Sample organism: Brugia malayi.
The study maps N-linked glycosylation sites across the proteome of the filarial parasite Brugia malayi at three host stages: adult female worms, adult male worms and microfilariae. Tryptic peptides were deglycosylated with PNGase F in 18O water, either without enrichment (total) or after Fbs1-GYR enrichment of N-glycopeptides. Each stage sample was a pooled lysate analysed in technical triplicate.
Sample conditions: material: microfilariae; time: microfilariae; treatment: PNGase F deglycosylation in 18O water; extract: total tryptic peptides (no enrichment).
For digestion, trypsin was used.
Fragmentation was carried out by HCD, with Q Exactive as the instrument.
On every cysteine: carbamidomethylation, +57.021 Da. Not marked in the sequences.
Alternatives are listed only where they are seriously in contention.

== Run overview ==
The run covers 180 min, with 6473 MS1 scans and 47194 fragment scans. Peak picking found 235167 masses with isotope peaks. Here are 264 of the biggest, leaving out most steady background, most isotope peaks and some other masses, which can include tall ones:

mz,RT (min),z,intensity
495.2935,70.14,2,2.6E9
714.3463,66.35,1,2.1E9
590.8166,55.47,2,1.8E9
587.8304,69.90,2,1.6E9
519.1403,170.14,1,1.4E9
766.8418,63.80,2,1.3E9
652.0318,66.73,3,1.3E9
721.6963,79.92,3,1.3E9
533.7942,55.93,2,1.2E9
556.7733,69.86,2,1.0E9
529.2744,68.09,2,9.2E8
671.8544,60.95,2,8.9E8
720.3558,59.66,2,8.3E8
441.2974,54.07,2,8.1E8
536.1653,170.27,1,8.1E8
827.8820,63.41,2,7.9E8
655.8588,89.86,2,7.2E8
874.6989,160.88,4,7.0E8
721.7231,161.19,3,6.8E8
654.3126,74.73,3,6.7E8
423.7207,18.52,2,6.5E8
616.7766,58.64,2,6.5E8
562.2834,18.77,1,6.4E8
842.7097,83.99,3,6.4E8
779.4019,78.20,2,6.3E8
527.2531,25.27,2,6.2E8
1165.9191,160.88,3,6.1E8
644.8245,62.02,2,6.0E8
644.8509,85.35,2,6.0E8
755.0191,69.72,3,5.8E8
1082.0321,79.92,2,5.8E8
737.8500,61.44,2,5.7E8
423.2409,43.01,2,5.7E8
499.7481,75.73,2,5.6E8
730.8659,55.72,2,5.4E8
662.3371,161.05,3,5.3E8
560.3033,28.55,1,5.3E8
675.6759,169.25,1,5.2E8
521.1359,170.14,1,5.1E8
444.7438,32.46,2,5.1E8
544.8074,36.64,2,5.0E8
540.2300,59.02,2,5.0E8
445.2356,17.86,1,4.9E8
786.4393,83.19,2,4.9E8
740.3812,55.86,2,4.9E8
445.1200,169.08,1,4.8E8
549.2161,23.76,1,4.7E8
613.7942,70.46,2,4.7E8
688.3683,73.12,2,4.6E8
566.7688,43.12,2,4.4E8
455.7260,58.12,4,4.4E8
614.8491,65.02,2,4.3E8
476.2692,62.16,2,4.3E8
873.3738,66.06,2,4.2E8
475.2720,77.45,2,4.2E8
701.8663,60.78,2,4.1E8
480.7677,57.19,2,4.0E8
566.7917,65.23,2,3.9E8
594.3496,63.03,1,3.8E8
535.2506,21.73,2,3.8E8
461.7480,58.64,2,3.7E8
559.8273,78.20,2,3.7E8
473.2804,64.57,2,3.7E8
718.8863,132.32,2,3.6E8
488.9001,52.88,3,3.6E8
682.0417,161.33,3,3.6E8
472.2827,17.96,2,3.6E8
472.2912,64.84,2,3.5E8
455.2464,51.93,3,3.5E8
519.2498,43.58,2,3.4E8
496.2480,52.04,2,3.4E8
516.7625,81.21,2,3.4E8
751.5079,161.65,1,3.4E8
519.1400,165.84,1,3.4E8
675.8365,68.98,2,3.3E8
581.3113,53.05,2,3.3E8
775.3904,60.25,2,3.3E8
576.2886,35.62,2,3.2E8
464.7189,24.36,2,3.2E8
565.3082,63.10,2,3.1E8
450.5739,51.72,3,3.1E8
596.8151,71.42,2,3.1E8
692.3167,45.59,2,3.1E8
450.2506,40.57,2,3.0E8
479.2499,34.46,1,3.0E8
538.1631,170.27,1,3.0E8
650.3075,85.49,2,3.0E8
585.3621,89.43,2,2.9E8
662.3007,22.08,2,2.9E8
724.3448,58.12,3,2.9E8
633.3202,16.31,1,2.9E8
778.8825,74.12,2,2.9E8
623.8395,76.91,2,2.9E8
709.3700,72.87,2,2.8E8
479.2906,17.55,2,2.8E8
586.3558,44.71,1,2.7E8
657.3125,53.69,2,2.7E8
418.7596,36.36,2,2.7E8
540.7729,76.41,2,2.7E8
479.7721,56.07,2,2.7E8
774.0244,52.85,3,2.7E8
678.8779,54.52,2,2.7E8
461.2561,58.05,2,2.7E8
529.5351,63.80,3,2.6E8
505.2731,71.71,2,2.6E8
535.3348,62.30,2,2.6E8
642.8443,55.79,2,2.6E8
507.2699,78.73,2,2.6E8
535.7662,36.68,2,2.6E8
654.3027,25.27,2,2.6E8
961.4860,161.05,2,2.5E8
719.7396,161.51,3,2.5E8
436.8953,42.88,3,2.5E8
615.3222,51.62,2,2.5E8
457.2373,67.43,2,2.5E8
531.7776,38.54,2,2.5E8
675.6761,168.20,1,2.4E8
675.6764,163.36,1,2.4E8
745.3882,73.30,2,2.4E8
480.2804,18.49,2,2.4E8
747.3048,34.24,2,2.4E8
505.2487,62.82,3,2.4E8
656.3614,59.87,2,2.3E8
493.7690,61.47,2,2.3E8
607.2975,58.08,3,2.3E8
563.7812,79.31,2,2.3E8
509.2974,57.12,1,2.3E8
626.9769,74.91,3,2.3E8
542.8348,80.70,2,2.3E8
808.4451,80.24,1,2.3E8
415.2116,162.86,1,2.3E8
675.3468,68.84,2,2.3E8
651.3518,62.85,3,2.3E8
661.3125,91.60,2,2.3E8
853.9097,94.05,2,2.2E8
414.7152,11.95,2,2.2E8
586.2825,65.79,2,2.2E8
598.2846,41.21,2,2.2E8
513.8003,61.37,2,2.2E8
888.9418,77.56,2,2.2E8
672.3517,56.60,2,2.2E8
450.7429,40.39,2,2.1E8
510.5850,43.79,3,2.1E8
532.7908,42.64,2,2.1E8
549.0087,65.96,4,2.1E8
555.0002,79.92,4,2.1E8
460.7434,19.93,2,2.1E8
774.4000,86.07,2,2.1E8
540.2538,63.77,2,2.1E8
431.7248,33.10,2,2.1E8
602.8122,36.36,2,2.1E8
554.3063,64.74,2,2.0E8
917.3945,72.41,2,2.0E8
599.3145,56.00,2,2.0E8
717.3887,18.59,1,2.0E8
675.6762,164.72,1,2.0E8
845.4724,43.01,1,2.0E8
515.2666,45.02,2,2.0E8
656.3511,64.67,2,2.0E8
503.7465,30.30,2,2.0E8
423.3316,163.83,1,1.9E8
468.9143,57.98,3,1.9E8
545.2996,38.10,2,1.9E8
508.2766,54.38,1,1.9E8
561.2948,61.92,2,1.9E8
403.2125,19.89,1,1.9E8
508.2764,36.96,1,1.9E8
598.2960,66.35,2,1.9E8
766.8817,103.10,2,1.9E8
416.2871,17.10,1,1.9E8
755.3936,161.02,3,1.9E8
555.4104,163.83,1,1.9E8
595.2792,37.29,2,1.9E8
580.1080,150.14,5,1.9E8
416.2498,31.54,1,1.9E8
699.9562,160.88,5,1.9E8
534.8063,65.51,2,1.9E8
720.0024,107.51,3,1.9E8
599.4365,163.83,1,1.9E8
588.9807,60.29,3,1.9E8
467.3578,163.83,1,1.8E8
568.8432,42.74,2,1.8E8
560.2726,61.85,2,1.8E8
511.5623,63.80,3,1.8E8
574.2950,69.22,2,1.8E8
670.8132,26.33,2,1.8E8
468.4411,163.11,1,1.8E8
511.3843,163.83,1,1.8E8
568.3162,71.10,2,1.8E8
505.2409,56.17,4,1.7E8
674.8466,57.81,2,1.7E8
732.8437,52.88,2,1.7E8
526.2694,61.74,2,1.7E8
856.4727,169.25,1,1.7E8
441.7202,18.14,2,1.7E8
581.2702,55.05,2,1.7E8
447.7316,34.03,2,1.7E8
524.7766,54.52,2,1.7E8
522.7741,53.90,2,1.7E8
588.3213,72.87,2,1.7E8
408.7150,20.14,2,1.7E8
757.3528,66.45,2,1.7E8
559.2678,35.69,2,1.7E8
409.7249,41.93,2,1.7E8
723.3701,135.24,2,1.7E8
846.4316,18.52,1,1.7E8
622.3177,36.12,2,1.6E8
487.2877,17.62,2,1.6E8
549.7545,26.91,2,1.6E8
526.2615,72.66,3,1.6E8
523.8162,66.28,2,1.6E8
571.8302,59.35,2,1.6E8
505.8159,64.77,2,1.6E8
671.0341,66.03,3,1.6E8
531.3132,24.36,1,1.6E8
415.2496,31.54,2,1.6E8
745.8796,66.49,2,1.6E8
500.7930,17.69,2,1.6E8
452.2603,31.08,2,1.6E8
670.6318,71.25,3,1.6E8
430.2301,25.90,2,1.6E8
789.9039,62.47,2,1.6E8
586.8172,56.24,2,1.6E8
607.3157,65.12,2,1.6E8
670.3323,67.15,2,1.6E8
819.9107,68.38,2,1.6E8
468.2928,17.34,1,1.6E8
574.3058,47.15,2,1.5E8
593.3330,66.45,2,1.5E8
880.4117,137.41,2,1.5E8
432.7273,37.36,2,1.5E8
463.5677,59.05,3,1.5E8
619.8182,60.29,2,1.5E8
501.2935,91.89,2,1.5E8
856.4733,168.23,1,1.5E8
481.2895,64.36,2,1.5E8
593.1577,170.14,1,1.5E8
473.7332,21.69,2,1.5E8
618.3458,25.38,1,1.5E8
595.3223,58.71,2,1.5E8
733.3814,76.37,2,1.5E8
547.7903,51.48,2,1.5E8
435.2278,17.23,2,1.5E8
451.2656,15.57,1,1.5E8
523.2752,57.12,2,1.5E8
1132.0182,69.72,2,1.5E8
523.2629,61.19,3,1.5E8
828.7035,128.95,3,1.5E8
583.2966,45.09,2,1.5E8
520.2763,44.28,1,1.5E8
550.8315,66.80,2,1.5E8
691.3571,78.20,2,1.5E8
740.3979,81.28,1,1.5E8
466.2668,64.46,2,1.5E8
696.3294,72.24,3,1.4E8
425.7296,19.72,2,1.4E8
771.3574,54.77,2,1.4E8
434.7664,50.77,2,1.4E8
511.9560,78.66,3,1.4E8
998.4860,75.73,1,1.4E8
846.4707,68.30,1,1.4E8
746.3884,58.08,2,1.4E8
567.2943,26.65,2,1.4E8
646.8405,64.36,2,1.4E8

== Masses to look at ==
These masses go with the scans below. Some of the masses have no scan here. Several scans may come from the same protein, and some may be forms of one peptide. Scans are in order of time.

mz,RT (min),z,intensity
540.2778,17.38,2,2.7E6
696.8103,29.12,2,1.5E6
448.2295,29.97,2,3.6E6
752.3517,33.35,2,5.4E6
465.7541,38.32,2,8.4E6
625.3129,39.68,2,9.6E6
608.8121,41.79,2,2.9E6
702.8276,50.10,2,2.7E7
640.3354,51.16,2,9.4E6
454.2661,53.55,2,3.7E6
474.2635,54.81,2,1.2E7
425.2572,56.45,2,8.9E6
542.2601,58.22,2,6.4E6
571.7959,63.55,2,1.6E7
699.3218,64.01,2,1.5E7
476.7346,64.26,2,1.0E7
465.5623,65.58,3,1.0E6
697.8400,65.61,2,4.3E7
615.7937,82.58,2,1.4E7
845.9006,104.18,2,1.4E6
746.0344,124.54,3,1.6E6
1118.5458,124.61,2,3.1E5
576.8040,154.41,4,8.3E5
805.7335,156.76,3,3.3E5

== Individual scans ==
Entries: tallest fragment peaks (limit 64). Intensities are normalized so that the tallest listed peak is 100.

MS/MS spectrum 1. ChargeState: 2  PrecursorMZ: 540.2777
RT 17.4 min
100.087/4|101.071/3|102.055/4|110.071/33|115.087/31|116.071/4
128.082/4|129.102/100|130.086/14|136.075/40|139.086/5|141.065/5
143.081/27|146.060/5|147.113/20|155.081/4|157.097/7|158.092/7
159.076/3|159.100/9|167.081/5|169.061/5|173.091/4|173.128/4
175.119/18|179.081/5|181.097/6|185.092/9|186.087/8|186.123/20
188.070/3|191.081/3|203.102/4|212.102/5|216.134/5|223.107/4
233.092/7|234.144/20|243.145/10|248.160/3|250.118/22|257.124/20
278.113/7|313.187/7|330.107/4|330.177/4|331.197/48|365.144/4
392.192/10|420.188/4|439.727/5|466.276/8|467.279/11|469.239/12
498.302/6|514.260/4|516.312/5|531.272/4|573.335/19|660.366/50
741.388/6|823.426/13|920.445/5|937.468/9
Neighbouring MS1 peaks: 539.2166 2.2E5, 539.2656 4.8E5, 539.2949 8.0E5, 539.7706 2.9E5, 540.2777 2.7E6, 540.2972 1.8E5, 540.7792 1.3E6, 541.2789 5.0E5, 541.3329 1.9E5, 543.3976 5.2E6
ID: AANYSGGKPSK
Posterior probability: 99%
Marked peaks: y1-H2O+ (129.102), y7+ (660.366), y3+ (331.197), imm. Y (136.075), a2+ (115.087), b2+ (143.081), internal NY-CO (250.118), y1+ (147.113), internal GK (186.123), b3+ (257.124), y2+ (234.144), y6+ (573.335), y1-NH3+ (130.086), y8+ (823.426), y9++ (469.239), internal GGK (243.145), a4+ (392.192), internal PS (185.092), y9+ (937.468), internal AN (186.087), internal NY (278.113), internal PS-CO (157.097), y3-H2O+ (313.187), internal AN-CO (158.092), y5-H2O+ (498.302), y9-NH3+ (920.445), y2-H2O+ (216.134), y5+ (516.312), internal PS-H2O (167.081), prec-H2O++ (531.272), internal SGGK (330.177), b4+ (420.188), internal NYS (365.144)

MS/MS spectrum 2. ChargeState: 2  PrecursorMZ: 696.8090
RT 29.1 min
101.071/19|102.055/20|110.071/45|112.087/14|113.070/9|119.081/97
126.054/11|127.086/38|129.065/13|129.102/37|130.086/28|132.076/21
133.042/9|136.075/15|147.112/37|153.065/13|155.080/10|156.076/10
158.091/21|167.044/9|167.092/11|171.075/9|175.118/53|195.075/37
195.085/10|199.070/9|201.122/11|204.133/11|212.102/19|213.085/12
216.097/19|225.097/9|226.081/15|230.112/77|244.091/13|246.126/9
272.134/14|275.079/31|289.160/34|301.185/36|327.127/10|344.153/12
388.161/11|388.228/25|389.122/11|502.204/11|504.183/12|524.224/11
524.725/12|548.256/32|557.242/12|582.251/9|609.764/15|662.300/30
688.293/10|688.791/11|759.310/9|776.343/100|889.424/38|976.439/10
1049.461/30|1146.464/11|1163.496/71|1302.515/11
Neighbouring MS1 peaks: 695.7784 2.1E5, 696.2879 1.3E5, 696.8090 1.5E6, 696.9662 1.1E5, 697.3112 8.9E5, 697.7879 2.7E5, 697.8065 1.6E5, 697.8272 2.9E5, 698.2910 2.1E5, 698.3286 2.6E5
ID: TQNCINNCVNR
Posterior probability: 99%
Marked peaks: y6+ (776.343), b2+ (230.112), y9+ (1163.496), y1+ (175.118), y7+ (889.424), y2+ (289.160), y4+ (548.256), internal NC (275.079), y8+ (1049.461), y5+ (662.300), y3+ (388.228), y1-NH3+ (158.091), b2-H2O+ (212.102), imm. Q (101.071), y2-NH3+ (272.134), imm. R-NH3 (112.087), b2-NH3+ (213.085), b4+ (504.183), b3+ (344.153), internal NCI (388.161), y9-NH3+ (1146.464), internal NNC (389.122), internal NCIN (502.204), prec-NH3++ isotope (688.791), prec-NH3++ (688.293), b3-NH3+ (327.127), y6-NH3+ (759.310), imm. C(cam) (133.042), y9++ (582.251)

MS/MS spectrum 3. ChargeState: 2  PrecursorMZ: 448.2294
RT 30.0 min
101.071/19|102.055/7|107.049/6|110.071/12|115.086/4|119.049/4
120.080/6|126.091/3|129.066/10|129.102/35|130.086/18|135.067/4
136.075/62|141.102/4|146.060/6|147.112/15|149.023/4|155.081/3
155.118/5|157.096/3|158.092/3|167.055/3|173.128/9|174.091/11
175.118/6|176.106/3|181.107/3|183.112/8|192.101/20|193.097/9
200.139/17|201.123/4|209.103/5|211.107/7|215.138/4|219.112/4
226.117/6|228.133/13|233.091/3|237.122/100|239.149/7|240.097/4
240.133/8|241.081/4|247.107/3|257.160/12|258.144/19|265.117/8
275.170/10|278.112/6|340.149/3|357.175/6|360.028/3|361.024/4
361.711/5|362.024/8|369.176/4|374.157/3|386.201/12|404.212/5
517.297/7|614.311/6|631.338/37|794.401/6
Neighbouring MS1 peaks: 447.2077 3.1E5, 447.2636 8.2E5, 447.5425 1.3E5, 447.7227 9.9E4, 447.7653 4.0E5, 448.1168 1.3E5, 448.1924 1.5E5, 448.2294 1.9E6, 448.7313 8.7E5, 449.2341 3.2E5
ID: TYNLEQK
Posterior probability: 99%
Marked peaks: a2+ (237.122), imm. Y (136.075), y5+ (631.338), y1-H2O+ (129.102), y2-NH3+ (258.144), imm. Q (101.071), y1-NH3+ (130.086), internal NL-CO (200.139), y1+ (147.112), internal NL (228.133), y3-H2O+ (386.201), y2-H2O+ (257.160), y2+ (275.170), b2+ (265.117), imm. E (102.055), y4+ (517.297), internal YN (278.112), y6+ (794.401), internal NLE (357.175), y5-NH3+ (614.311), y3+ (404.212), b2-H2O+ (247.107)

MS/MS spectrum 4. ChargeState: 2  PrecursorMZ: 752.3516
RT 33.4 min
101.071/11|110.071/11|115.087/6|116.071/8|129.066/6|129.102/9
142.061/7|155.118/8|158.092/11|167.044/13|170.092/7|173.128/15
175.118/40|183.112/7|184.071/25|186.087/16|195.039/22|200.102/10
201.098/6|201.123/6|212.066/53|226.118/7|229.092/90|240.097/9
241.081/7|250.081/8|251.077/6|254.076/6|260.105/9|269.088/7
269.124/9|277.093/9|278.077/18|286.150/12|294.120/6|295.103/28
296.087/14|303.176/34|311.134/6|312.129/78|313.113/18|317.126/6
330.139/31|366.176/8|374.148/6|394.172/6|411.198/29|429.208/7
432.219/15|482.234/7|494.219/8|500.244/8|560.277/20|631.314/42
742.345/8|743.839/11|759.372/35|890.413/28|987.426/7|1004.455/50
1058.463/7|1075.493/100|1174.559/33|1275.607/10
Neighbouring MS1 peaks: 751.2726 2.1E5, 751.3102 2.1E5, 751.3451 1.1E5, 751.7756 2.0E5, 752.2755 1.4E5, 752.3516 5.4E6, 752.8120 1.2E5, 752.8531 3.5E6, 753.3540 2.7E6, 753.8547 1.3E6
ID: NNTVANMQAQEQR
Posterior probability: 99%
Marked peaks: y9+ (1075.493), b2+ (229.092), b3-H2O+ (312.129), b2-NH3+ (212.066), y8+ (1004.455), y5+ (631.314), y1+ (175.118), y6+ (759.372), y2+ (303.176), y10+ (1174.559), b3+ (330.139), b4-H2O+ (411.198), y7+ (890.413), y4+ (560.277), b3-NH3+ (313.113), internal AN (186.087), internal TV-CO (173.128), y3+ (432.219), y2-NH3+ (286.150), y1-NH3+ (158.092), prec-NH3++ (743.839), imm. Q (101.071), y11+ (1275.607), internal QA (200.102), internal MQ (260.105), y8-NH3++ (494.219), y6-NH3+ (742.345), b5+ (500.244), y9-NH3+ (1058.463), internal TV-H2O (183.112), b4+ (429.208), b5-H2O+ (482.234), y8-NH3+ (987.426), internal ANM (317.126), a2+ (201.098), internal NMQ (374.148), internal TV (201.123)

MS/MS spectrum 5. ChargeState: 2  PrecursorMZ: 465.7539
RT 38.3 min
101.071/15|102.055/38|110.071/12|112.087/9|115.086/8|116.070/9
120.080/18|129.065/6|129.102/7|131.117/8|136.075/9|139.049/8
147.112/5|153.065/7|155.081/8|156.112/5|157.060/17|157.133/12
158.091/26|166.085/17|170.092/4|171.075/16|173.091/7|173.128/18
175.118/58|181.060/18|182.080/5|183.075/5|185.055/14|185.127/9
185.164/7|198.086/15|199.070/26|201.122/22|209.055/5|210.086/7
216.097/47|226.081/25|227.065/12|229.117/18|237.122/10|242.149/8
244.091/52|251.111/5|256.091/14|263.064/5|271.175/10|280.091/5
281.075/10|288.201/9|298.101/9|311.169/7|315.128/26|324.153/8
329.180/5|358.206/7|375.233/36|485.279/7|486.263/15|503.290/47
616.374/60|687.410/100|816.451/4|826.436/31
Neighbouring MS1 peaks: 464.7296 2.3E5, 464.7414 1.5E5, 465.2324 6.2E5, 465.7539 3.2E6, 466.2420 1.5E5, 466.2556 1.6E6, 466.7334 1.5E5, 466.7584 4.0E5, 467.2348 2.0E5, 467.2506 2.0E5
ID: NEALQSLR
Posterior probability: 99%
Marked peaks: y6+ (687.410), y5+ (616.374), y1+ (175.118), b2+ (244.091), y4+ (503.290), a2+ (216.097), imm. E (102.055), y3+ (375.233), y1-NH3+ (158.091), b3+ (315.128), b2-H2O+ (226.081), internal SL (201.122), internal SL-CO (173.128), y4-NH3+ (486.263), imm. Q (101.071), b2-NH3+ (227.065), internal AL-CO (157.133), y2-NH3+ (271.175), internal AL (185.127), b3-NH3+ (298.101), y2+ (288.201), imm. R-NH3 (112.087), internal LQ (242.149), y4-H2O+ (485.279), y3-NH3+ (358.206), internal LQS-H2O (311.169), internal LQS (329.180), y7+ (816.451)

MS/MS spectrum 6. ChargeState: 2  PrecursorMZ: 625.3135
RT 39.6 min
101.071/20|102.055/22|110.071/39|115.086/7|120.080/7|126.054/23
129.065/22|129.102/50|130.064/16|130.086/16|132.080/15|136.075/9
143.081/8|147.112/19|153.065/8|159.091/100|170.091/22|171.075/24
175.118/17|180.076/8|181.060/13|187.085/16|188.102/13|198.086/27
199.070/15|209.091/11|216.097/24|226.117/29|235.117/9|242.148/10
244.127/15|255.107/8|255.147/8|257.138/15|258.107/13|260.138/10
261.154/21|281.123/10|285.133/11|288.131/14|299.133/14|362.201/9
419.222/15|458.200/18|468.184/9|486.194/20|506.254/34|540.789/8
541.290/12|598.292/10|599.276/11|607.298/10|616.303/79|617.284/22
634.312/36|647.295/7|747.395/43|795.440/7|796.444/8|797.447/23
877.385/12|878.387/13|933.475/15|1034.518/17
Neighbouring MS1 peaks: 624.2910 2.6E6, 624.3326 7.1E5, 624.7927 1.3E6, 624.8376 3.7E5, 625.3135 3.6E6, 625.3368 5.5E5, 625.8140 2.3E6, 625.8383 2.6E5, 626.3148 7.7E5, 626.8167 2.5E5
ID: QSTWLQSGTNK
Posterior probability: 99%
Marked peaks: imm. W (159.091), b5+ (616.303), y1-H2O+ (129.102), y7+ (747.395), y6+ (634.312), y5+ (506.254), b2-H2O+ (198.086), b2+ (216.097), y6-NH3+ (617.284), y2+ (261.154), a1+ (101.071), b4-NH3+ (486.194), y1+ (147.112), y9+ (1034.518), y1-NH3+ (130.086), y2-NH3+ (244.127), y4+ (419.222), y8+ (933.475), b2-NH3+ (199.070), b3-H2O+ (299.133), internal TW (288.131), a2+ (188.102), b5-NH3+ (599.276), internal LQ (242.148), internal TW-CO (260.138), b5-H2O+ (598.292), y3+ (362.201)

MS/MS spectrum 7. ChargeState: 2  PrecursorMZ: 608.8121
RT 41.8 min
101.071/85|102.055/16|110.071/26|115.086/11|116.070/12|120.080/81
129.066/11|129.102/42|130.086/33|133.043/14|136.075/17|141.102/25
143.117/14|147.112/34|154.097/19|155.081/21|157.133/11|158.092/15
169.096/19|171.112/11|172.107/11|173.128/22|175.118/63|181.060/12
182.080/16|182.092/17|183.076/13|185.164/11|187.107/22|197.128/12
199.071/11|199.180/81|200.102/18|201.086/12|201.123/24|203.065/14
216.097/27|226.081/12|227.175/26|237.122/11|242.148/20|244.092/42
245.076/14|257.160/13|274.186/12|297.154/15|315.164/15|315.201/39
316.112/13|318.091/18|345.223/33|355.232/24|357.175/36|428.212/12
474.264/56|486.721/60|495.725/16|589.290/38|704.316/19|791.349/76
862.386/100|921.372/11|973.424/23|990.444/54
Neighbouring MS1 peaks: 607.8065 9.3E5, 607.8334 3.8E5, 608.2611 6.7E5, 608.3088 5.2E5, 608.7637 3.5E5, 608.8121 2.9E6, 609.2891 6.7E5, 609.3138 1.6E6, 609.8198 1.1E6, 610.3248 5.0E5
ID: LLQASDDEAVR
Posterior probability: 99%
Marked peaks: y8+ (862.386), imm. Q (101.071), a2+ (199.180), y7+ (791.349), y1+ (175.118), y9-H2O++ (486.721), y4+ (474.264), y9+ (990.444), y5+ (589.290), y3+ (345.223), b2+ (227.175), b3+ (355.232), y9-NH3+ (973.424), internal LQ (242.148), y6+ (704.316), internal SDD (318.091), internal QA (200.102), imm. E (102.055), y9++ (495.725), y1-NH3+ (158.092), internal AV-CO (143.117), internal DE (245.076), internal SD (203.065), internal EA-H2O (183.076), internal DEA (316.112), y2-NH3+ (257.160), internal EA (201.086), y2+ (274.186), internal AV (171.112), internal QA-CO (172.107)

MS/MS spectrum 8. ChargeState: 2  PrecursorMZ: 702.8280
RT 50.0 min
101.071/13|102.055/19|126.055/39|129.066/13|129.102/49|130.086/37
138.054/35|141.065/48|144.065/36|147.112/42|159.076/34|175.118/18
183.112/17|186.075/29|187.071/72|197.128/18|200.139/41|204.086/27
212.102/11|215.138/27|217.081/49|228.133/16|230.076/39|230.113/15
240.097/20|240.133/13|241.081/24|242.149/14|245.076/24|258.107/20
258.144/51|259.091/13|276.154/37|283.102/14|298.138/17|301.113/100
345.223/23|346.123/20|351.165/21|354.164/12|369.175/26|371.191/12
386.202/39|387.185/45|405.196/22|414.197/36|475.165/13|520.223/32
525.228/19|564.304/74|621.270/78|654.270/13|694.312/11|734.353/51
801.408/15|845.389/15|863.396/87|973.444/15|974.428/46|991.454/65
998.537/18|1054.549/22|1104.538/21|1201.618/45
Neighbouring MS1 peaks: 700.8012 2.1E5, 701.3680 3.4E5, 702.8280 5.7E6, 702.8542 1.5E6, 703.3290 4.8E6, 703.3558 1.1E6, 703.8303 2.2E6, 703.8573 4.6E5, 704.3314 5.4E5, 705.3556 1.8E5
ID: ADNLQEITDEEK
Posterior probability: 99%
Marked peaks: b3+ (301.113), y7+ (863.396), y5+ (621.270), b2+ (187.071), y8+ (991.454), y6+ (734.353), y2-H2O+ (258.144), y1-H2O+ (129.102), internal TD (217.081), y8-NH3+ (974.428), y3-H2O+ (387.185), y1+ (147.112), internal NL-CO (200.139), internal DN (230.076), a4+ (386.202), y2+ (276.154), y1-NH3+ (130.086), b4+ (414.197), a2+ (159.076), y4+ (520.223), internal IT (215.138), internal EE-H2O (241.081), internal DE (245.076), y3+ (405.196), y9+ (1104.538), internal QE (258.107), internal QE-H2O (240.097), internal TDE (346.123), b5-NH3+ (525.228), imm. E (102.055), internal IT-H2O (197.128), internal NL (228.133), internal QE-CO (230.113), y8-H2O+ (973.444), y7-H2O+ (845.389), b3-H2O+ (283.102), internal LQ (242.149), imm. Q (101.071), b6-NH3+ (654.270), internal EE (259.091), internal TDEE (475.165), internal LQE (371.191), prec-NH3++ (694.312)

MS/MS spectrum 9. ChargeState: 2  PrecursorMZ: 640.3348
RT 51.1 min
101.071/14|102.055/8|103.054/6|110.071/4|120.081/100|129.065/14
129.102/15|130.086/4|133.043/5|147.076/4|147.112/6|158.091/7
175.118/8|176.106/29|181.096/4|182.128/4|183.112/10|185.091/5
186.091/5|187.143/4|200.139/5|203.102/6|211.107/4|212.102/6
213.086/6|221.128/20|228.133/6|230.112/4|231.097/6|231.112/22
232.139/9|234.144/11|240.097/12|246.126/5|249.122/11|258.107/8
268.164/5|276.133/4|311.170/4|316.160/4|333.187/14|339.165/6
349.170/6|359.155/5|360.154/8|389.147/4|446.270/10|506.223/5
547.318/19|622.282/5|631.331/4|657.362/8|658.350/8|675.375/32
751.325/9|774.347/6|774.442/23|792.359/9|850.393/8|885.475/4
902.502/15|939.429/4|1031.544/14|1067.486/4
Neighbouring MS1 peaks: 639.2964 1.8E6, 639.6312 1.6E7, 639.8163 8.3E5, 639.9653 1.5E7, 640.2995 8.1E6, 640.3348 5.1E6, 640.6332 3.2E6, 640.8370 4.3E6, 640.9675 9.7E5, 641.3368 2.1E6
ID: FTEQVQTLTGR
Posterior probability: 99%
Marked peaks: imm. F (120.081), y6+ (675.375), y7+ (774.442), b2-H2O+ (231.112), a2+ (221.128), y5+ (547.318), y8+ (902.502), y9+ (1031.544), y3+ (333.187), imm. Q (101.071), internal EQ-H2O (240.097), b2+ (249.122), y4+ (446.270), y2+ (232.139), y6-NH3+ (658.350), y1+ (175.118), internal EQ (258.107), b3-H2O+ (360.154), imm. E (102.055), y6-H2O+ (657.362), y1-NH3+ (158.091), internal TE (231.097), internal QV (228.133), internal TE-H2O (213.086), internal QT-H2O (212.102), internal TE-CO (203.102), b4+ (506.223), internal TEQ (359.155), internal QV-CO (200.139), y3-NH3+ (316.160), y8-NH3+ (885.475), internal QT (230.112), prec-H2O++ (631.331)

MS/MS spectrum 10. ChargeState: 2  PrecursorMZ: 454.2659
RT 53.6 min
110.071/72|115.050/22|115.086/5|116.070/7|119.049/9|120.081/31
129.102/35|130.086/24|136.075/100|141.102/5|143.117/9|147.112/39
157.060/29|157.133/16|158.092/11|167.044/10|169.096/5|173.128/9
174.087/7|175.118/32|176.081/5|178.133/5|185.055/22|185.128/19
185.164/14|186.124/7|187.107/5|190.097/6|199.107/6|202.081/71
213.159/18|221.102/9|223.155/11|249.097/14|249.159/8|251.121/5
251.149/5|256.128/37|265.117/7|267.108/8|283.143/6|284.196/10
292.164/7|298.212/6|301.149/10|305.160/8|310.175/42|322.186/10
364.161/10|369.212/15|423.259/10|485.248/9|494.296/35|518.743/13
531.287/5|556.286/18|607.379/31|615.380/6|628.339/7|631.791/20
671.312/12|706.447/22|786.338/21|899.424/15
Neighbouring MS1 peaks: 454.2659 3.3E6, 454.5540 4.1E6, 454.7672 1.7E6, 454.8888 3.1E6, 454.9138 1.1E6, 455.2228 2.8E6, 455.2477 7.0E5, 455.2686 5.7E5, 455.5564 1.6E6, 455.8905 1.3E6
ID: SNVLALYK
Posterior probability: 99%
Marked peaks: imm. Y (136.075), b2+ (202.081), y2+ (310.175), y1+ (147.112), y1-H2O+ (129.102), y4+ (494.296), y5+ (607.379), y1-NH3+ (130.086), b2-NH3+ (185.055), y6+ (706.447), y3+ (423.259), internal VLA (284.196), b3+ (301.149), a2+ (174.087), y2-H2O+ (292.164), internal LAL (298.212)
Looks chimeric with: VPEHIDDAYFR, 3+, precursor 454.55. Ions: y1+ (175.118), y2+ (322.186), y3+ (485.248), y4+ (556.286), y5+ (671.312), y6+ (786.338), y7+ (899.424)

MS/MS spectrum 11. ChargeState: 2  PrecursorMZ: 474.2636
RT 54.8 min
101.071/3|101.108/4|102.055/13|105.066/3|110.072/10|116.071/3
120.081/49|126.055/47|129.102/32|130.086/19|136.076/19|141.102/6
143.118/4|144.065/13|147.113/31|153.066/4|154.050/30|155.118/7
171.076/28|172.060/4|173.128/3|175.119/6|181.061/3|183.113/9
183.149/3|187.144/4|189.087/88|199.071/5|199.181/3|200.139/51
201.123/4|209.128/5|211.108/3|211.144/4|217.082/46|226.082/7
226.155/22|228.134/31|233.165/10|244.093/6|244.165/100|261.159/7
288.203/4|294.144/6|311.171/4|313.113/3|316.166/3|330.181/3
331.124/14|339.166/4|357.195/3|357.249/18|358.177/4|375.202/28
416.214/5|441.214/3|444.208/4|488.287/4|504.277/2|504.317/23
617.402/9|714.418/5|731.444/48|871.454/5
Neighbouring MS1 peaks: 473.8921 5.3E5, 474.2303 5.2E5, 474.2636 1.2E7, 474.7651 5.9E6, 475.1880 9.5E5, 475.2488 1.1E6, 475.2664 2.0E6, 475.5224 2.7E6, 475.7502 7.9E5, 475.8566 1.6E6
ID: SENIFLPK
Posterior probability: 99%
Marked peaks: y2+ (244.165), a2+ (189.087), internal NI-CO (200.139), imm. F (120.081), y6+ (731.444), b2+ (217.082), y1-H2O+ (129.102), y1+ (147.113), internal NI (228.134), internal NIF (375.202), y4+ (504.317), y2-H2O+ (226.155), y1-NH3+ (130.086), y3+ (357.249), b3+ (331.124), imm. E (102.055), internal IF-CO (233.165), y5+ (617.402), internal IF (261.159), internal EN-H2O (226.082), internal EN (244.093), b2-H2O+ (199.071), y6-NH3+ (714.418), a4+ (416.214), internal NIFL (488.287), b4+ (444.208), imm. K (101.108), internal LP (211.144), b3-H2O+ (313.113), internal LP-CO (183.149)

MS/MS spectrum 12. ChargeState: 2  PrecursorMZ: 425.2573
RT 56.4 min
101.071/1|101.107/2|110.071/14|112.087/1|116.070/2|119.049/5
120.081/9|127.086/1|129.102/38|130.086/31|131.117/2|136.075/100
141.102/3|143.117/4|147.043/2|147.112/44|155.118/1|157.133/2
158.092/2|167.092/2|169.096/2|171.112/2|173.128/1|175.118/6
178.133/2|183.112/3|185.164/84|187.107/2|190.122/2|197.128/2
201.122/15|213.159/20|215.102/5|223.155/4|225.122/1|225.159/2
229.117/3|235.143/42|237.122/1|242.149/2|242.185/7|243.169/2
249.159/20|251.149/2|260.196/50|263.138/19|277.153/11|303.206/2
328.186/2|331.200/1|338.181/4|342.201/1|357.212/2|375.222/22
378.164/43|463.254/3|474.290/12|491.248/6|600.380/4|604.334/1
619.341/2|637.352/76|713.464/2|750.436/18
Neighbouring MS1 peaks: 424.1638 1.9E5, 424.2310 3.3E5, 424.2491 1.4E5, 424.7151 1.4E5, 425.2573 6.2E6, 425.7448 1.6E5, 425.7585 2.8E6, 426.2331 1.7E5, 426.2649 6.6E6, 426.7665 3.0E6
ID: VLYVDLK
Posterior probability: 98%
Marked peaks: imm. Y (136.075), a2+ (185.164), y5+ (637.352), y2+ (260.196), y1+ (147.112), internal YVD (378.164), internal YV-CO (235.143), y1-H2O+ (129.102), y1-NH3+ (130.086), y3+ (375.222), internal LY-CO (249.159), b2+ (213.159), internal YV (263.138), y6+ (750.436), internal DL-CO (201.122), y4+ (474.290), internal LY (277.153), y2-H2O+ (242.185), internal LYVD (491.248), internal VD (215.102), internal DL (229.117), y3-H2O+ (357.212), internal VDL (328.186), y2-NH3+ (243.169), imm. K (101.107), internal VD-CO (187.107), y5-H2O+ (619.341)

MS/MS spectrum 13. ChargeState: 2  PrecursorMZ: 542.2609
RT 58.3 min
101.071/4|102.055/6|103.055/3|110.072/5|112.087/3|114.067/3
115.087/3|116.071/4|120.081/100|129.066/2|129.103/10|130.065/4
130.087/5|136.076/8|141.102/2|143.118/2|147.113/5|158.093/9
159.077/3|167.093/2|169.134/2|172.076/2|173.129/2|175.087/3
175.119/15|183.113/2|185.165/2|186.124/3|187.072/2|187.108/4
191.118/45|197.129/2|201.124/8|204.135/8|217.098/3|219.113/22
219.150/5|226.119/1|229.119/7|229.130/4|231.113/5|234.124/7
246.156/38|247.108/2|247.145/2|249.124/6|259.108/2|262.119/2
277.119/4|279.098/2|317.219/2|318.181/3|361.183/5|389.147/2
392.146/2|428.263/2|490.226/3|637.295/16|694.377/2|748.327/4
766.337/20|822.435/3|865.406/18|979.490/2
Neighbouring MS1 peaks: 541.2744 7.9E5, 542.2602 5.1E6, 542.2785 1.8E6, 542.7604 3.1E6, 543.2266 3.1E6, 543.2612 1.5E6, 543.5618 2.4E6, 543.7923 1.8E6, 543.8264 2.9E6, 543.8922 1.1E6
ID: AFVEFEDAR
Posterior probability: 99%
Marked peaks: imm. F (120.081), a2+ (191.118), y2+ (246.156), b2+ (219.113), y6+ (766.337), y7+ (865.406), y5+ (637.295), y1+ (175.119), y1-NH3+ (158.093), internal VE-CO (201.124), internal VE (229.119), internal EF-CO (249.124), imm. E (102.055), internal FV-CO (219.150), y3+ (361.183), y2-NH3+ (229.130), internal EF (277.119), y6-H2O+ (748.327), y4+ (490.226), imm. R-NH3 (112.087), b3+ (318.181), internal DA-CO (159.077), internal EF-H2O (259.108), internal FED (392.146), internal DA (187.072), internal FV (247.145)

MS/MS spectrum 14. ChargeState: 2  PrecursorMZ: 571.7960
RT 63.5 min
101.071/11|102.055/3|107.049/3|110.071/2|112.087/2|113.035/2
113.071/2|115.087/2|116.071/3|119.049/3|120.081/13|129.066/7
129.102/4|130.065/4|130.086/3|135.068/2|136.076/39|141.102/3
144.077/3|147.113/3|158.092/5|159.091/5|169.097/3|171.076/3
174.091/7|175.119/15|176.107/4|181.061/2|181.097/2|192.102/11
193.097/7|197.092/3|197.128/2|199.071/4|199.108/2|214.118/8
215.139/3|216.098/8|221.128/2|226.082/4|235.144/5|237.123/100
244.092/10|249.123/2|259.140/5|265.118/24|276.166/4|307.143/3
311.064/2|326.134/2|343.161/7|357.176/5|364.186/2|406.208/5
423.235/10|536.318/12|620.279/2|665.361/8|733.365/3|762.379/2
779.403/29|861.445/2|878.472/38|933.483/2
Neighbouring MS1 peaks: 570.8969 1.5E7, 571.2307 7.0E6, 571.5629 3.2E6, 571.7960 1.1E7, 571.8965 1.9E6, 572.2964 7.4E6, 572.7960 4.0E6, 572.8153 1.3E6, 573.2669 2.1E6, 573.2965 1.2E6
ID: TYVNEIFTR
Posterior probability: 99%
Marked peaks: a2+ (237.123), imm. Y (136.076), y7+ (878.472), y6+ (779.403), b2+ (265.118), y1+ (175.119), imm. F (120.081), y4+ (536.318), internal NE (244.092), y3+ (423.235), internal NE-CO (216.098), internal VN (214.118), y5+ (665.361), internal VNE (343.161), y2-NH3+ (259.140), y3-NH3+ (406.208), internal NEI (357.176), y1-NH3+ (158.092), y2+ (276.166), internal NE-H2O (226.082), imm. E (102.055), internal FT-CO (221.128), internal FT (249.123), y6-NH3+ (762.379), b3+ (364.186), y7-NH3+ (861.445), imm. R-NH3 (112.087)

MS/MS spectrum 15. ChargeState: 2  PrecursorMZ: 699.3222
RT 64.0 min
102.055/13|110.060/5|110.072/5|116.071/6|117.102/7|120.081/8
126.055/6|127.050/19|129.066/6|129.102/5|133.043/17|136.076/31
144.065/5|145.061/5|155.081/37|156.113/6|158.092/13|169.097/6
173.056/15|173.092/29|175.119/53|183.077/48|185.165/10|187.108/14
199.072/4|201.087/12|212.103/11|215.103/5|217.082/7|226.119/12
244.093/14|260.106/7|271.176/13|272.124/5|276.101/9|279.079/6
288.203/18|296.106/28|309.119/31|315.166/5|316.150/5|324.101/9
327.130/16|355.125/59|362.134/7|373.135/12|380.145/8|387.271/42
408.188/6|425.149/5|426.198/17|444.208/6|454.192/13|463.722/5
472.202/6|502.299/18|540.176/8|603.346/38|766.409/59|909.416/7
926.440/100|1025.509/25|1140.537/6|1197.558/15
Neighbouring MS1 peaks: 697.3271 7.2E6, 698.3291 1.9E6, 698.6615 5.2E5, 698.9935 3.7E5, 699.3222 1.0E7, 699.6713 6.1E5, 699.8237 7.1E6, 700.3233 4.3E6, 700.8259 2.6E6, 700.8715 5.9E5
ID: EAGDVCYTDVLR
Posterior probability: 99%
Marked peaks: y7+ (926.440), y6+ (766.409), b4-H2O+ (355.125), y1+ (175.119), b2-H2O+ (183.077), y3+ (387.271), y5+ (603.346), imm. Y (136.076), a2+ (173.092), internal CY-CO (296.106), y8+ (1025.509), y4+ (502.299), y2+ (288.203), imm. C(cam) (133.043), y10+ (1197.558), internal GD (173.056), internal DV-CO (187.108), internal AGD (244.093), a1+ (102.055), y2-NH3+ (271.176), y1-NH3+ (158.092), b5-H2O+ (454.192), b4+ (373.135), b2+ (201.087), internal CY (324.101), internal YTD (380.145), internal CYTD (540.176), y7-NH3+ (909.416), internal TD (217.082), internal VC (260.106), internal YTD-H2O (362.134), internal AG (129.066), b5+ (472.202), y9+ (1140.537), a5+ (444.208), internal GDV (272.124), internal CYT (425.149), y7++ (463.722), internal GD-CO (145.061), internal TDV (316.150), internal DV (215.103), internal TD-H2O (199.072)

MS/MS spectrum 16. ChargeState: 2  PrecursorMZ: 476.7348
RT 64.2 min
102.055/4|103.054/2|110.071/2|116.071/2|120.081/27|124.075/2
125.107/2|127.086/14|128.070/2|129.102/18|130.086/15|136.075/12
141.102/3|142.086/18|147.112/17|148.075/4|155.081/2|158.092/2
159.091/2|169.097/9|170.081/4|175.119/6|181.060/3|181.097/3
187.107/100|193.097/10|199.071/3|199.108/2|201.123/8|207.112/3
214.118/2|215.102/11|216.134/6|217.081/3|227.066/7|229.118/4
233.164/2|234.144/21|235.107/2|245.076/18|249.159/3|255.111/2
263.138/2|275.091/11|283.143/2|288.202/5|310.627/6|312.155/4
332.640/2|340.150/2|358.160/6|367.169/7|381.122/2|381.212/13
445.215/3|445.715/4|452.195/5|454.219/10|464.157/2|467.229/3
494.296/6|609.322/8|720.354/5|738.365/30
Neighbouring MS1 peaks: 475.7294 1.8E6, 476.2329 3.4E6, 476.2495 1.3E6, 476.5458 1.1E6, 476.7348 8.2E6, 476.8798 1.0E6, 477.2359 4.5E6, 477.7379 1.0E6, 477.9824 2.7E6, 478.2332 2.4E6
ID: DVEDIFSK
Posterior probability: 99%
Marked peaks: a2+ (187.107), y6+ (738.365), imm. F (120.081), y2+ (234.144), y1-H2O+ (129.102), internal ED (245.076), y1+ (147.112), y1-NH3+ (130.086), y3+ (381.212), b2+ (215.102), internal VE-CO (201.123), y5+ (609.322), internal ED-H2O (227.066), internal EDI (358.160), y2-H2O+ (216.134), y4+ (494.296), y6-H2O+ (720.354), internal VE (229.118), imm. E (102.055), internal ED-CO (217.081), internal FS-CO (207.112), internal FS (235.107), internal EDI-H2O (340.150)

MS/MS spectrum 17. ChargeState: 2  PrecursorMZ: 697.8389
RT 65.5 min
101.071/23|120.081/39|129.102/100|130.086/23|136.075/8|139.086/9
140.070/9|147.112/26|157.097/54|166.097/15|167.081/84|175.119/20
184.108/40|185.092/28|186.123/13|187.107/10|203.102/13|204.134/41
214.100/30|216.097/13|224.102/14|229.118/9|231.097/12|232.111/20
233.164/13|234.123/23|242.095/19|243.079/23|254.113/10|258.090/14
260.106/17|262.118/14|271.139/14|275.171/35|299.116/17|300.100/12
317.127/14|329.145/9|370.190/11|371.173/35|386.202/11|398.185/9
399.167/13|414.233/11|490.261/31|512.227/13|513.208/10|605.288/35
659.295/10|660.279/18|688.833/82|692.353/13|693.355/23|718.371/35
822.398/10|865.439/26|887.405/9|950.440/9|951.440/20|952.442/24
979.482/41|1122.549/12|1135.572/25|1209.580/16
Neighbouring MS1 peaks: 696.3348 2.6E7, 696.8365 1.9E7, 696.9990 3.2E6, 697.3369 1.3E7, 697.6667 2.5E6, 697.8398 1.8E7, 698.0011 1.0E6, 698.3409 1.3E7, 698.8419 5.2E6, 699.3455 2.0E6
ID: QMGVNFLDSQAGK
Posterior probability: 99%
Marked peaks: y1-H2O+ (129.102), prec-H2O++ (688.833), internal GV (157.097), y9+ (979.482), y2+ (204.134), imm. F (120.081), y3+ (275.171), y7+ (718.371), y6+ (605.288), y5+ (490.261), y1+ (147.112), y8+ (865.439), y11+ (1135.572), b2-NH3+ (243.079), internal NF-CO (234.123), a1+ (101.071), y1-NH3+ (130.086), a2+ (232.111), b2-H2O+ (242.095), b6-NH3+ (660.279), b2+ (260.106), b3-H2O+ (299.116), internal GVN (271.139), b3+ (317.127), internal NF (262.118), b5-H2O+ (512.227), y2-H2O+ (186.123), b4-NH3+ (399.167), internal SQ (216.097), b3-NH3+ (300.100), y4-NH3+ (386.202), b6-H2O+ (659.295), y2-NH3+ (187.107), b5-NH3+ (513.208), b4-H2O+ (398.185), b8-H2O+ (887.405), internal LD (229.118)

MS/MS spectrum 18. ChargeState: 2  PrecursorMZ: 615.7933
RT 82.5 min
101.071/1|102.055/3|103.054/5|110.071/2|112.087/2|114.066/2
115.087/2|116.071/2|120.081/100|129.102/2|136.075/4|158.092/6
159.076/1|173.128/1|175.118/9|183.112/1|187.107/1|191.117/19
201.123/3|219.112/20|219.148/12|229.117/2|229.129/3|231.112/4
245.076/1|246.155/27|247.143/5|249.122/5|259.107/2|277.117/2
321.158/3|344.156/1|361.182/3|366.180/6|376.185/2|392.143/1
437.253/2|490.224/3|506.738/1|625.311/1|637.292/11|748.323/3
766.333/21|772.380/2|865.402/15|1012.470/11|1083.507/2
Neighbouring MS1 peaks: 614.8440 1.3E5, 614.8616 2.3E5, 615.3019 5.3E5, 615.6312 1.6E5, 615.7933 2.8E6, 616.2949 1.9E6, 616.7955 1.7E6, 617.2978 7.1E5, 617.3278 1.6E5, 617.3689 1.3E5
Relative to scan 13, the neutral mass is about 147.06 Da heavier. Recurring here: scan 13's y1+, y2+, y3+, y4+, y5+, y6+ and y7+. Shifted by that mass: scan 13's b2+ to 366.180 (b3+ here).
ID: FAFVEFEDAR
Posterior probability: 99%
Marked peaks: imm. F (120.081), y2+ (246.155), y6+ (766.333), b2+ (219.112), a2+ (191.117), y7+ (865.402), internal FV-CO (219.148), y8+ (1012.470), y5+ (637.292), y1+ (175.118), b3+ (366.180), y1-NH3+ (158.092), internal FV (247.143), internal EF-CO (249.122), y6-H2O+ (748.323), internal VE-CO (201.123), y3+ (361.182), y2-NH3+ (229.129), y4+ (490.224), imm. E (102.055), y9+ (1083.507), internal VE (229.117), internal EF (277.117), internal EF-H2O (259.107), imm. R-NH3 (112.087), internal FVE (376.185), internal FED (392.143), internal ED (245.076), y8++ (506.738), y3-NH3+ (344.156)

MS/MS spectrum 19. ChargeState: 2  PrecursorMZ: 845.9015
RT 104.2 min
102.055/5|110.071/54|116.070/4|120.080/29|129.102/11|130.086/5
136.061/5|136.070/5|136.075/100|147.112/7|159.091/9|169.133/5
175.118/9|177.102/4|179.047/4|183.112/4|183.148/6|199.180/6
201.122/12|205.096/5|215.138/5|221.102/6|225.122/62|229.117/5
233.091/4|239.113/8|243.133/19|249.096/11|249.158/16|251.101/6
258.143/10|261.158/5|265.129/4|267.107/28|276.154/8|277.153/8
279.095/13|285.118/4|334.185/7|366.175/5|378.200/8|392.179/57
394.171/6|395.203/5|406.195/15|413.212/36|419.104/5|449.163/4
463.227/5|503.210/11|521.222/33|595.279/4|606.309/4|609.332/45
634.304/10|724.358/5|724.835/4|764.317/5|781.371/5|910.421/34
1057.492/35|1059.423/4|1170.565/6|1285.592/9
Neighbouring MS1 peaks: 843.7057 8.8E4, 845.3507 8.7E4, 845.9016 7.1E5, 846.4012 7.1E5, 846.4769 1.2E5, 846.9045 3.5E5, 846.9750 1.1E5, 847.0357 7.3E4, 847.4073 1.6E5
ID: (ac)-SLYDIFGEDPVHEK
Posterior probability: 99%
Marked peaks: imm. Y (136.075), b2-H2O+ (225.122), internal LYD (392.179), imm. H (110.071), y5+ (609.332), y3+ (413.212), y9+ (1057.492), y8+ (910.421), b4+ (521.222), imm. F (120.080), internal HE (267.107), b2+ (243.133), internal LY-CO (249.158), b3+ (406.195), internal YD (279.095), internal DI-CO (201.122), b4-H2O+ (503.210), internal HE-H2O (249.096), y1-H2O+ (129.102), b5+ (634.304), y2-H2O+ (258.143), y11+ (1285.592), internal HE-CO (239.113), a3+ (378.200), internal LY (277.153), y2+ (276.154), internal PVH (334.185), y1+ (147.112), y10+ (1170.565), internal YD-CO (251.101), b6+ (781.371), internal PVHE (463.227), internal FG (205.096), internal VHE (366.175), y3-H2O+ (395.203), y6+ (724.358), a2+ (215.138), internal IF (261.158), a1+ (102.055), y1-NH3+ (130.086), internal DI (229.117), y12++ (724.835), a5+ (606.309), internal FGED (449.163), internal FG-CO (177.102)

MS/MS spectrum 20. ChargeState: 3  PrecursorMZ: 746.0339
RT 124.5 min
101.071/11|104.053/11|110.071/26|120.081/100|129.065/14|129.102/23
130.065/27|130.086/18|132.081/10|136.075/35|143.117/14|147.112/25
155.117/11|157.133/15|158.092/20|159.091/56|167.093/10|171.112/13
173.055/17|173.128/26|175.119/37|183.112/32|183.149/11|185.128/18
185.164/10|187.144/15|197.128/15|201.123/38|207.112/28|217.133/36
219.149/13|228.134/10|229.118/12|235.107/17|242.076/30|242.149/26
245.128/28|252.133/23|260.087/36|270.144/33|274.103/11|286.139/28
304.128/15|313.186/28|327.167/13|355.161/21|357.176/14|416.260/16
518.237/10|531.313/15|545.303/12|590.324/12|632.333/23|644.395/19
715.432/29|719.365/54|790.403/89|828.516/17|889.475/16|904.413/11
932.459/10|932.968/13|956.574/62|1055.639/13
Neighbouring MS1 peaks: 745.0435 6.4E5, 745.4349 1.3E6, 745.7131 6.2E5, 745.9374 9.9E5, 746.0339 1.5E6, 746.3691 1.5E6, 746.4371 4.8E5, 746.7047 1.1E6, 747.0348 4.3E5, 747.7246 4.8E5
ID: DGSIPFWSITGDAVASSEQLR
Posterior probability: 99%
Marked peaks: imm. F (120.081), y7+ (790.403), imm. W (159.091), y6+ (719.365), y1+ (175.119), b3+ (260.087), b3-H2O+ (242.076), internal DAV (286.139), internal AVA (242.149), y5+ (632.333), b4-H2O+ (355.161), y1-NH3+ (158.092), b2+ (173.055), y8+ (889.475), y3+ (416.260), internal DAVA (357.176), y17++ isotope (932.968), y4+ (545.303), imm. Q (101.071), internal TGD (274.103), internal PFWS (518.237), y17++ (932.459)
Looks chimeric with: LSSFVGAIAIGDLVK, 2+, precursor 745.43. Ions: y1+ (147.112), b2+ (201.123), y5+ (531.313), y6+ (644.395), y7+ (715.432), y8+ (828.516), y10+ (956.574), y11+ (1055.639)

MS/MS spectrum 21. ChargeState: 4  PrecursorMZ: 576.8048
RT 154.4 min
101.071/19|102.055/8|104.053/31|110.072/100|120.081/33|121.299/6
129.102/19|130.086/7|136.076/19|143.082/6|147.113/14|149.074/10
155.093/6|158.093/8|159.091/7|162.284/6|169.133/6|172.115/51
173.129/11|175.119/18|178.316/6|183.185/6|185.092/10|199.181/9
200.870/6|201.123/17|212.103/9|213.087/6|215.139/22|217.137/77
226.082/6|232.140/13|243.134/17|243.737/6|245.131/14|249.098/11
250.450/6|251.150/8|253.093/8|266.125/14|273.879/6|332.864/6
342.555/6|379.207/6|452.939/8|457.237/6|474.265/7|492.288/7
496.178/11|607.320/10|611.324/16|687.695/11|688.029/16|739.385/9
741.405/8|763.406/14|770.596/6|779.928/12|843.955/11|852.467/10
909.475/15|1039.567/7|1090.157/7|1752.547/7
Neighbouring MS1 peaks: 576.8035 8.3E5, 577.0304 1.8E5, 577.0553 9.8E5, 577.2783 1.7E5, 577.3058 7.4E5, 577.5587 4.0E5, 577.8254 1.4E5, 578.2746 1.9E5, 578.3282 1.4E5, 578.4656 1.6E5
ID: MILEMQTNIHQILQHLEGR
Posterior probability: 99%
Marked peaks: imm. H (110.072), a2+ (217.137), imm. M (104.053), internal LE-CO (215.139), imm. Q (101.071), y1+ (175.119), internal LE (243.134), y5+ (611.324), y15++ (909.475), b2+ (245.131), internal HQ (266.125), y2+ (232.140), y13++ (779.928), y14++ (843.955), y7+ (852.467), y10-NH3++ (607.320), y6+ (739.385), y1-NH3+ (158.093), imm. E (102.055), internal IH (251.150), y4+ (474.265), internal IHQ (379.207), y4-NH3+ (457.237)

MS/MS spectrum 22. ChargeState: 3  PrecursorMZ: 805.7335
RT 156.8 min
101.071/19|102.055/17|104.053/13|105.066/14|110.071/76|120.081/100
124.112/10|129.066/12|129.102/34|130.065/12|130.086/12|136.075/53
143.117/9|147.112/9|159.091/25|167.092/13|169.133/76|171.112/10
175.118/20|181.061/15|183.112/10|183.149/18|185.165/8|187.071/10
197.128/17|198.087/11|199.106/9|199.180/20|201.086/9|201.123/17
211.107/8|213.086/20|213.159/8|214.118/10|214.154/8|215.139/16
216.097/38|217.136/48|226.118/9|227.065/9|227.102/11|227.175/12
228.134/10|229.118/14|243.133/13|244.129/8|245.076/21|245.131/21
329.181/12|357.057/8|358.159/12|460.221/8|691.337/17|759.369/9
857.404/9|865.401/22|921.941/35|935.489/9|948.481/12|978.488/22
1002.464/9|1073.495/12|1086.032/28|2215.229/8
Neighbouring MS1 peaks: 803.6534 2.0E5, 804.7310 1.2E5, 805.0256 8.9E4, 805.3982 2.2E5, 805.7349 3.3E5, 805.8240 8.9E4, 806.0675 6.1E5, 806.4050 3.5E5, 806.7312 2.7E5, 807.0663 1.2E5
ID: LMSQLIDELEAVASHSPDFANK
Posterior probability: 90%
Marked peaks: imm. F (120.081), imm. H (110.071), a2+ (217.136), y17++ (921.941), y1-H2O+ (129.102), y20++ (1086.032), y16++ (865.401), y18++ (978.488), b2+ (245.131), imm. Q (101.071), y6+ (691.337), imm. E (102.055), imm. M (104.053), y1-NH3+ (130.086), y10+ (1073.495), internal SQL (329.181), internal IDE (358.159), y1+ (147.112), y9+ (1002.464), y2-NH3+ (244.129), b4+ (460.221)

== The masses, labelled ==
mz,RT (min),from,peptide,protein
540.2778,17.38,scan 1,AANYSGGKPSK,Bma-clik-1
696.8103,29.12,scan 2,TQNCINNCVNR,bma-ddp-1
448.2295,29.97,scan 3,TYNLEQK,bma-ile-1
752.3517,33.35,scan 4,NNTVANMQAQEQR,Bma-clik-1
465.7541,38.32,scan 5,NEALQSLR,bma-ile-1
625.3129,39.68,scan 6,QSTWLQSGTNK,Bma-clik-1
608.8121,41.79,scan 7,LLQASDDEAVR,bma-rbm-17
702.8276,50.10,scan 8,ADNLQEITDEEK,Bma-clik-1
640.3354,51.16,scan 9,FTEQVQTLTGR,bma-ddp-1
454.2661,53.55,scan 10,SNVLALYK,bma-coq-3
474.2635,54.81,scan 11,SENIFLPK,bma-ile-1
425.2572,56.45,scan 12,VLYVDLK,Bma-rsp-3.1
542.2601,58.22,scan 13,AFVEFEDAR,Bma-rsp-3.1
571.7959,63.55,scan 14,TYVNEIFTR,bma-ile-1
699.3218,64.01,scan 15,EAGDVCYTDVLR,Bma-rsp-3.1
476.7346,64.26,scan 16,DVEDIFSK,Bma-rsp-3.1
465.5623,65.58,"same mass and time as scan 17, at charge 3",QMGVNFLDSQAGK,Bma-clik-1
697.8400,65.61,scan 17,QMGVNFLDSQAGK,Bma-clik-1
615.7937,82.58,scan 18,FAFVEFEDAR,Bma-rsp-3.1
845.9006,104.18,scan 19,(ac)-SLYDIFGEDPVHEK,bma-rbm-17
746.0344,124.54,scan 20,DGSIPFWSITGDAVASSEQLR,bma-ile-1
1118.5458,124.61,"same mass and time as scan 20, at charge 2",DGSIPFWSITGDAVASSEQLR,bma-ile-1
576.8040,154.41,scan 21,MILEMQTNIHQILQHLEGR,bma-ile-1
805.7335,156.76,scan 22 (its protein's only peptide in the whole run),LMSQLIDELEAVASHSPDFANK,Bma-ubr-1 (rests on one peptide)

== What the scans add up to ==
- Scans 1, 4, 6, 8 and 17: 5 peptides of Uncharacterized protein (Bma-clik-1, A0A7I4NMH9). These scans cover residues 80-90, 133-144, 150-160, 308-320 and 328-340 of its 405 residues.
- Scans 2 and 9: 2 peptides of Mitochondrial import inner membrane translocase subunit (bma-ddp-1, A0A0K0J066). These scans cover residues 33-43 and 62-72 of its 93 residues.
- Scans 3, 5, 11, 14, 20 and 21: 6 peptides of BMA-ILE-1 (bma-ile-1, A0A0I9N661). These scans cover residues 46-66, 218-225, 320-338, 384-391 and 402-417 of its 505 residues.
- Scans 7 and 19: 2 peptides of Splicing factor 45 (bma-rbm-17, A0A0K0JF59). These scans cover residues 2-15 and 318-328 of its 373 residues.
- Scans 12, 13, 15, 16 and 18: 5 peptides of Bm9635, isoform a (Bma-rsp-3.1, A0A0K0JZZ0). These scans cover residues 20-27, 31-37, 44-53 and 138-149 of its 228 residues.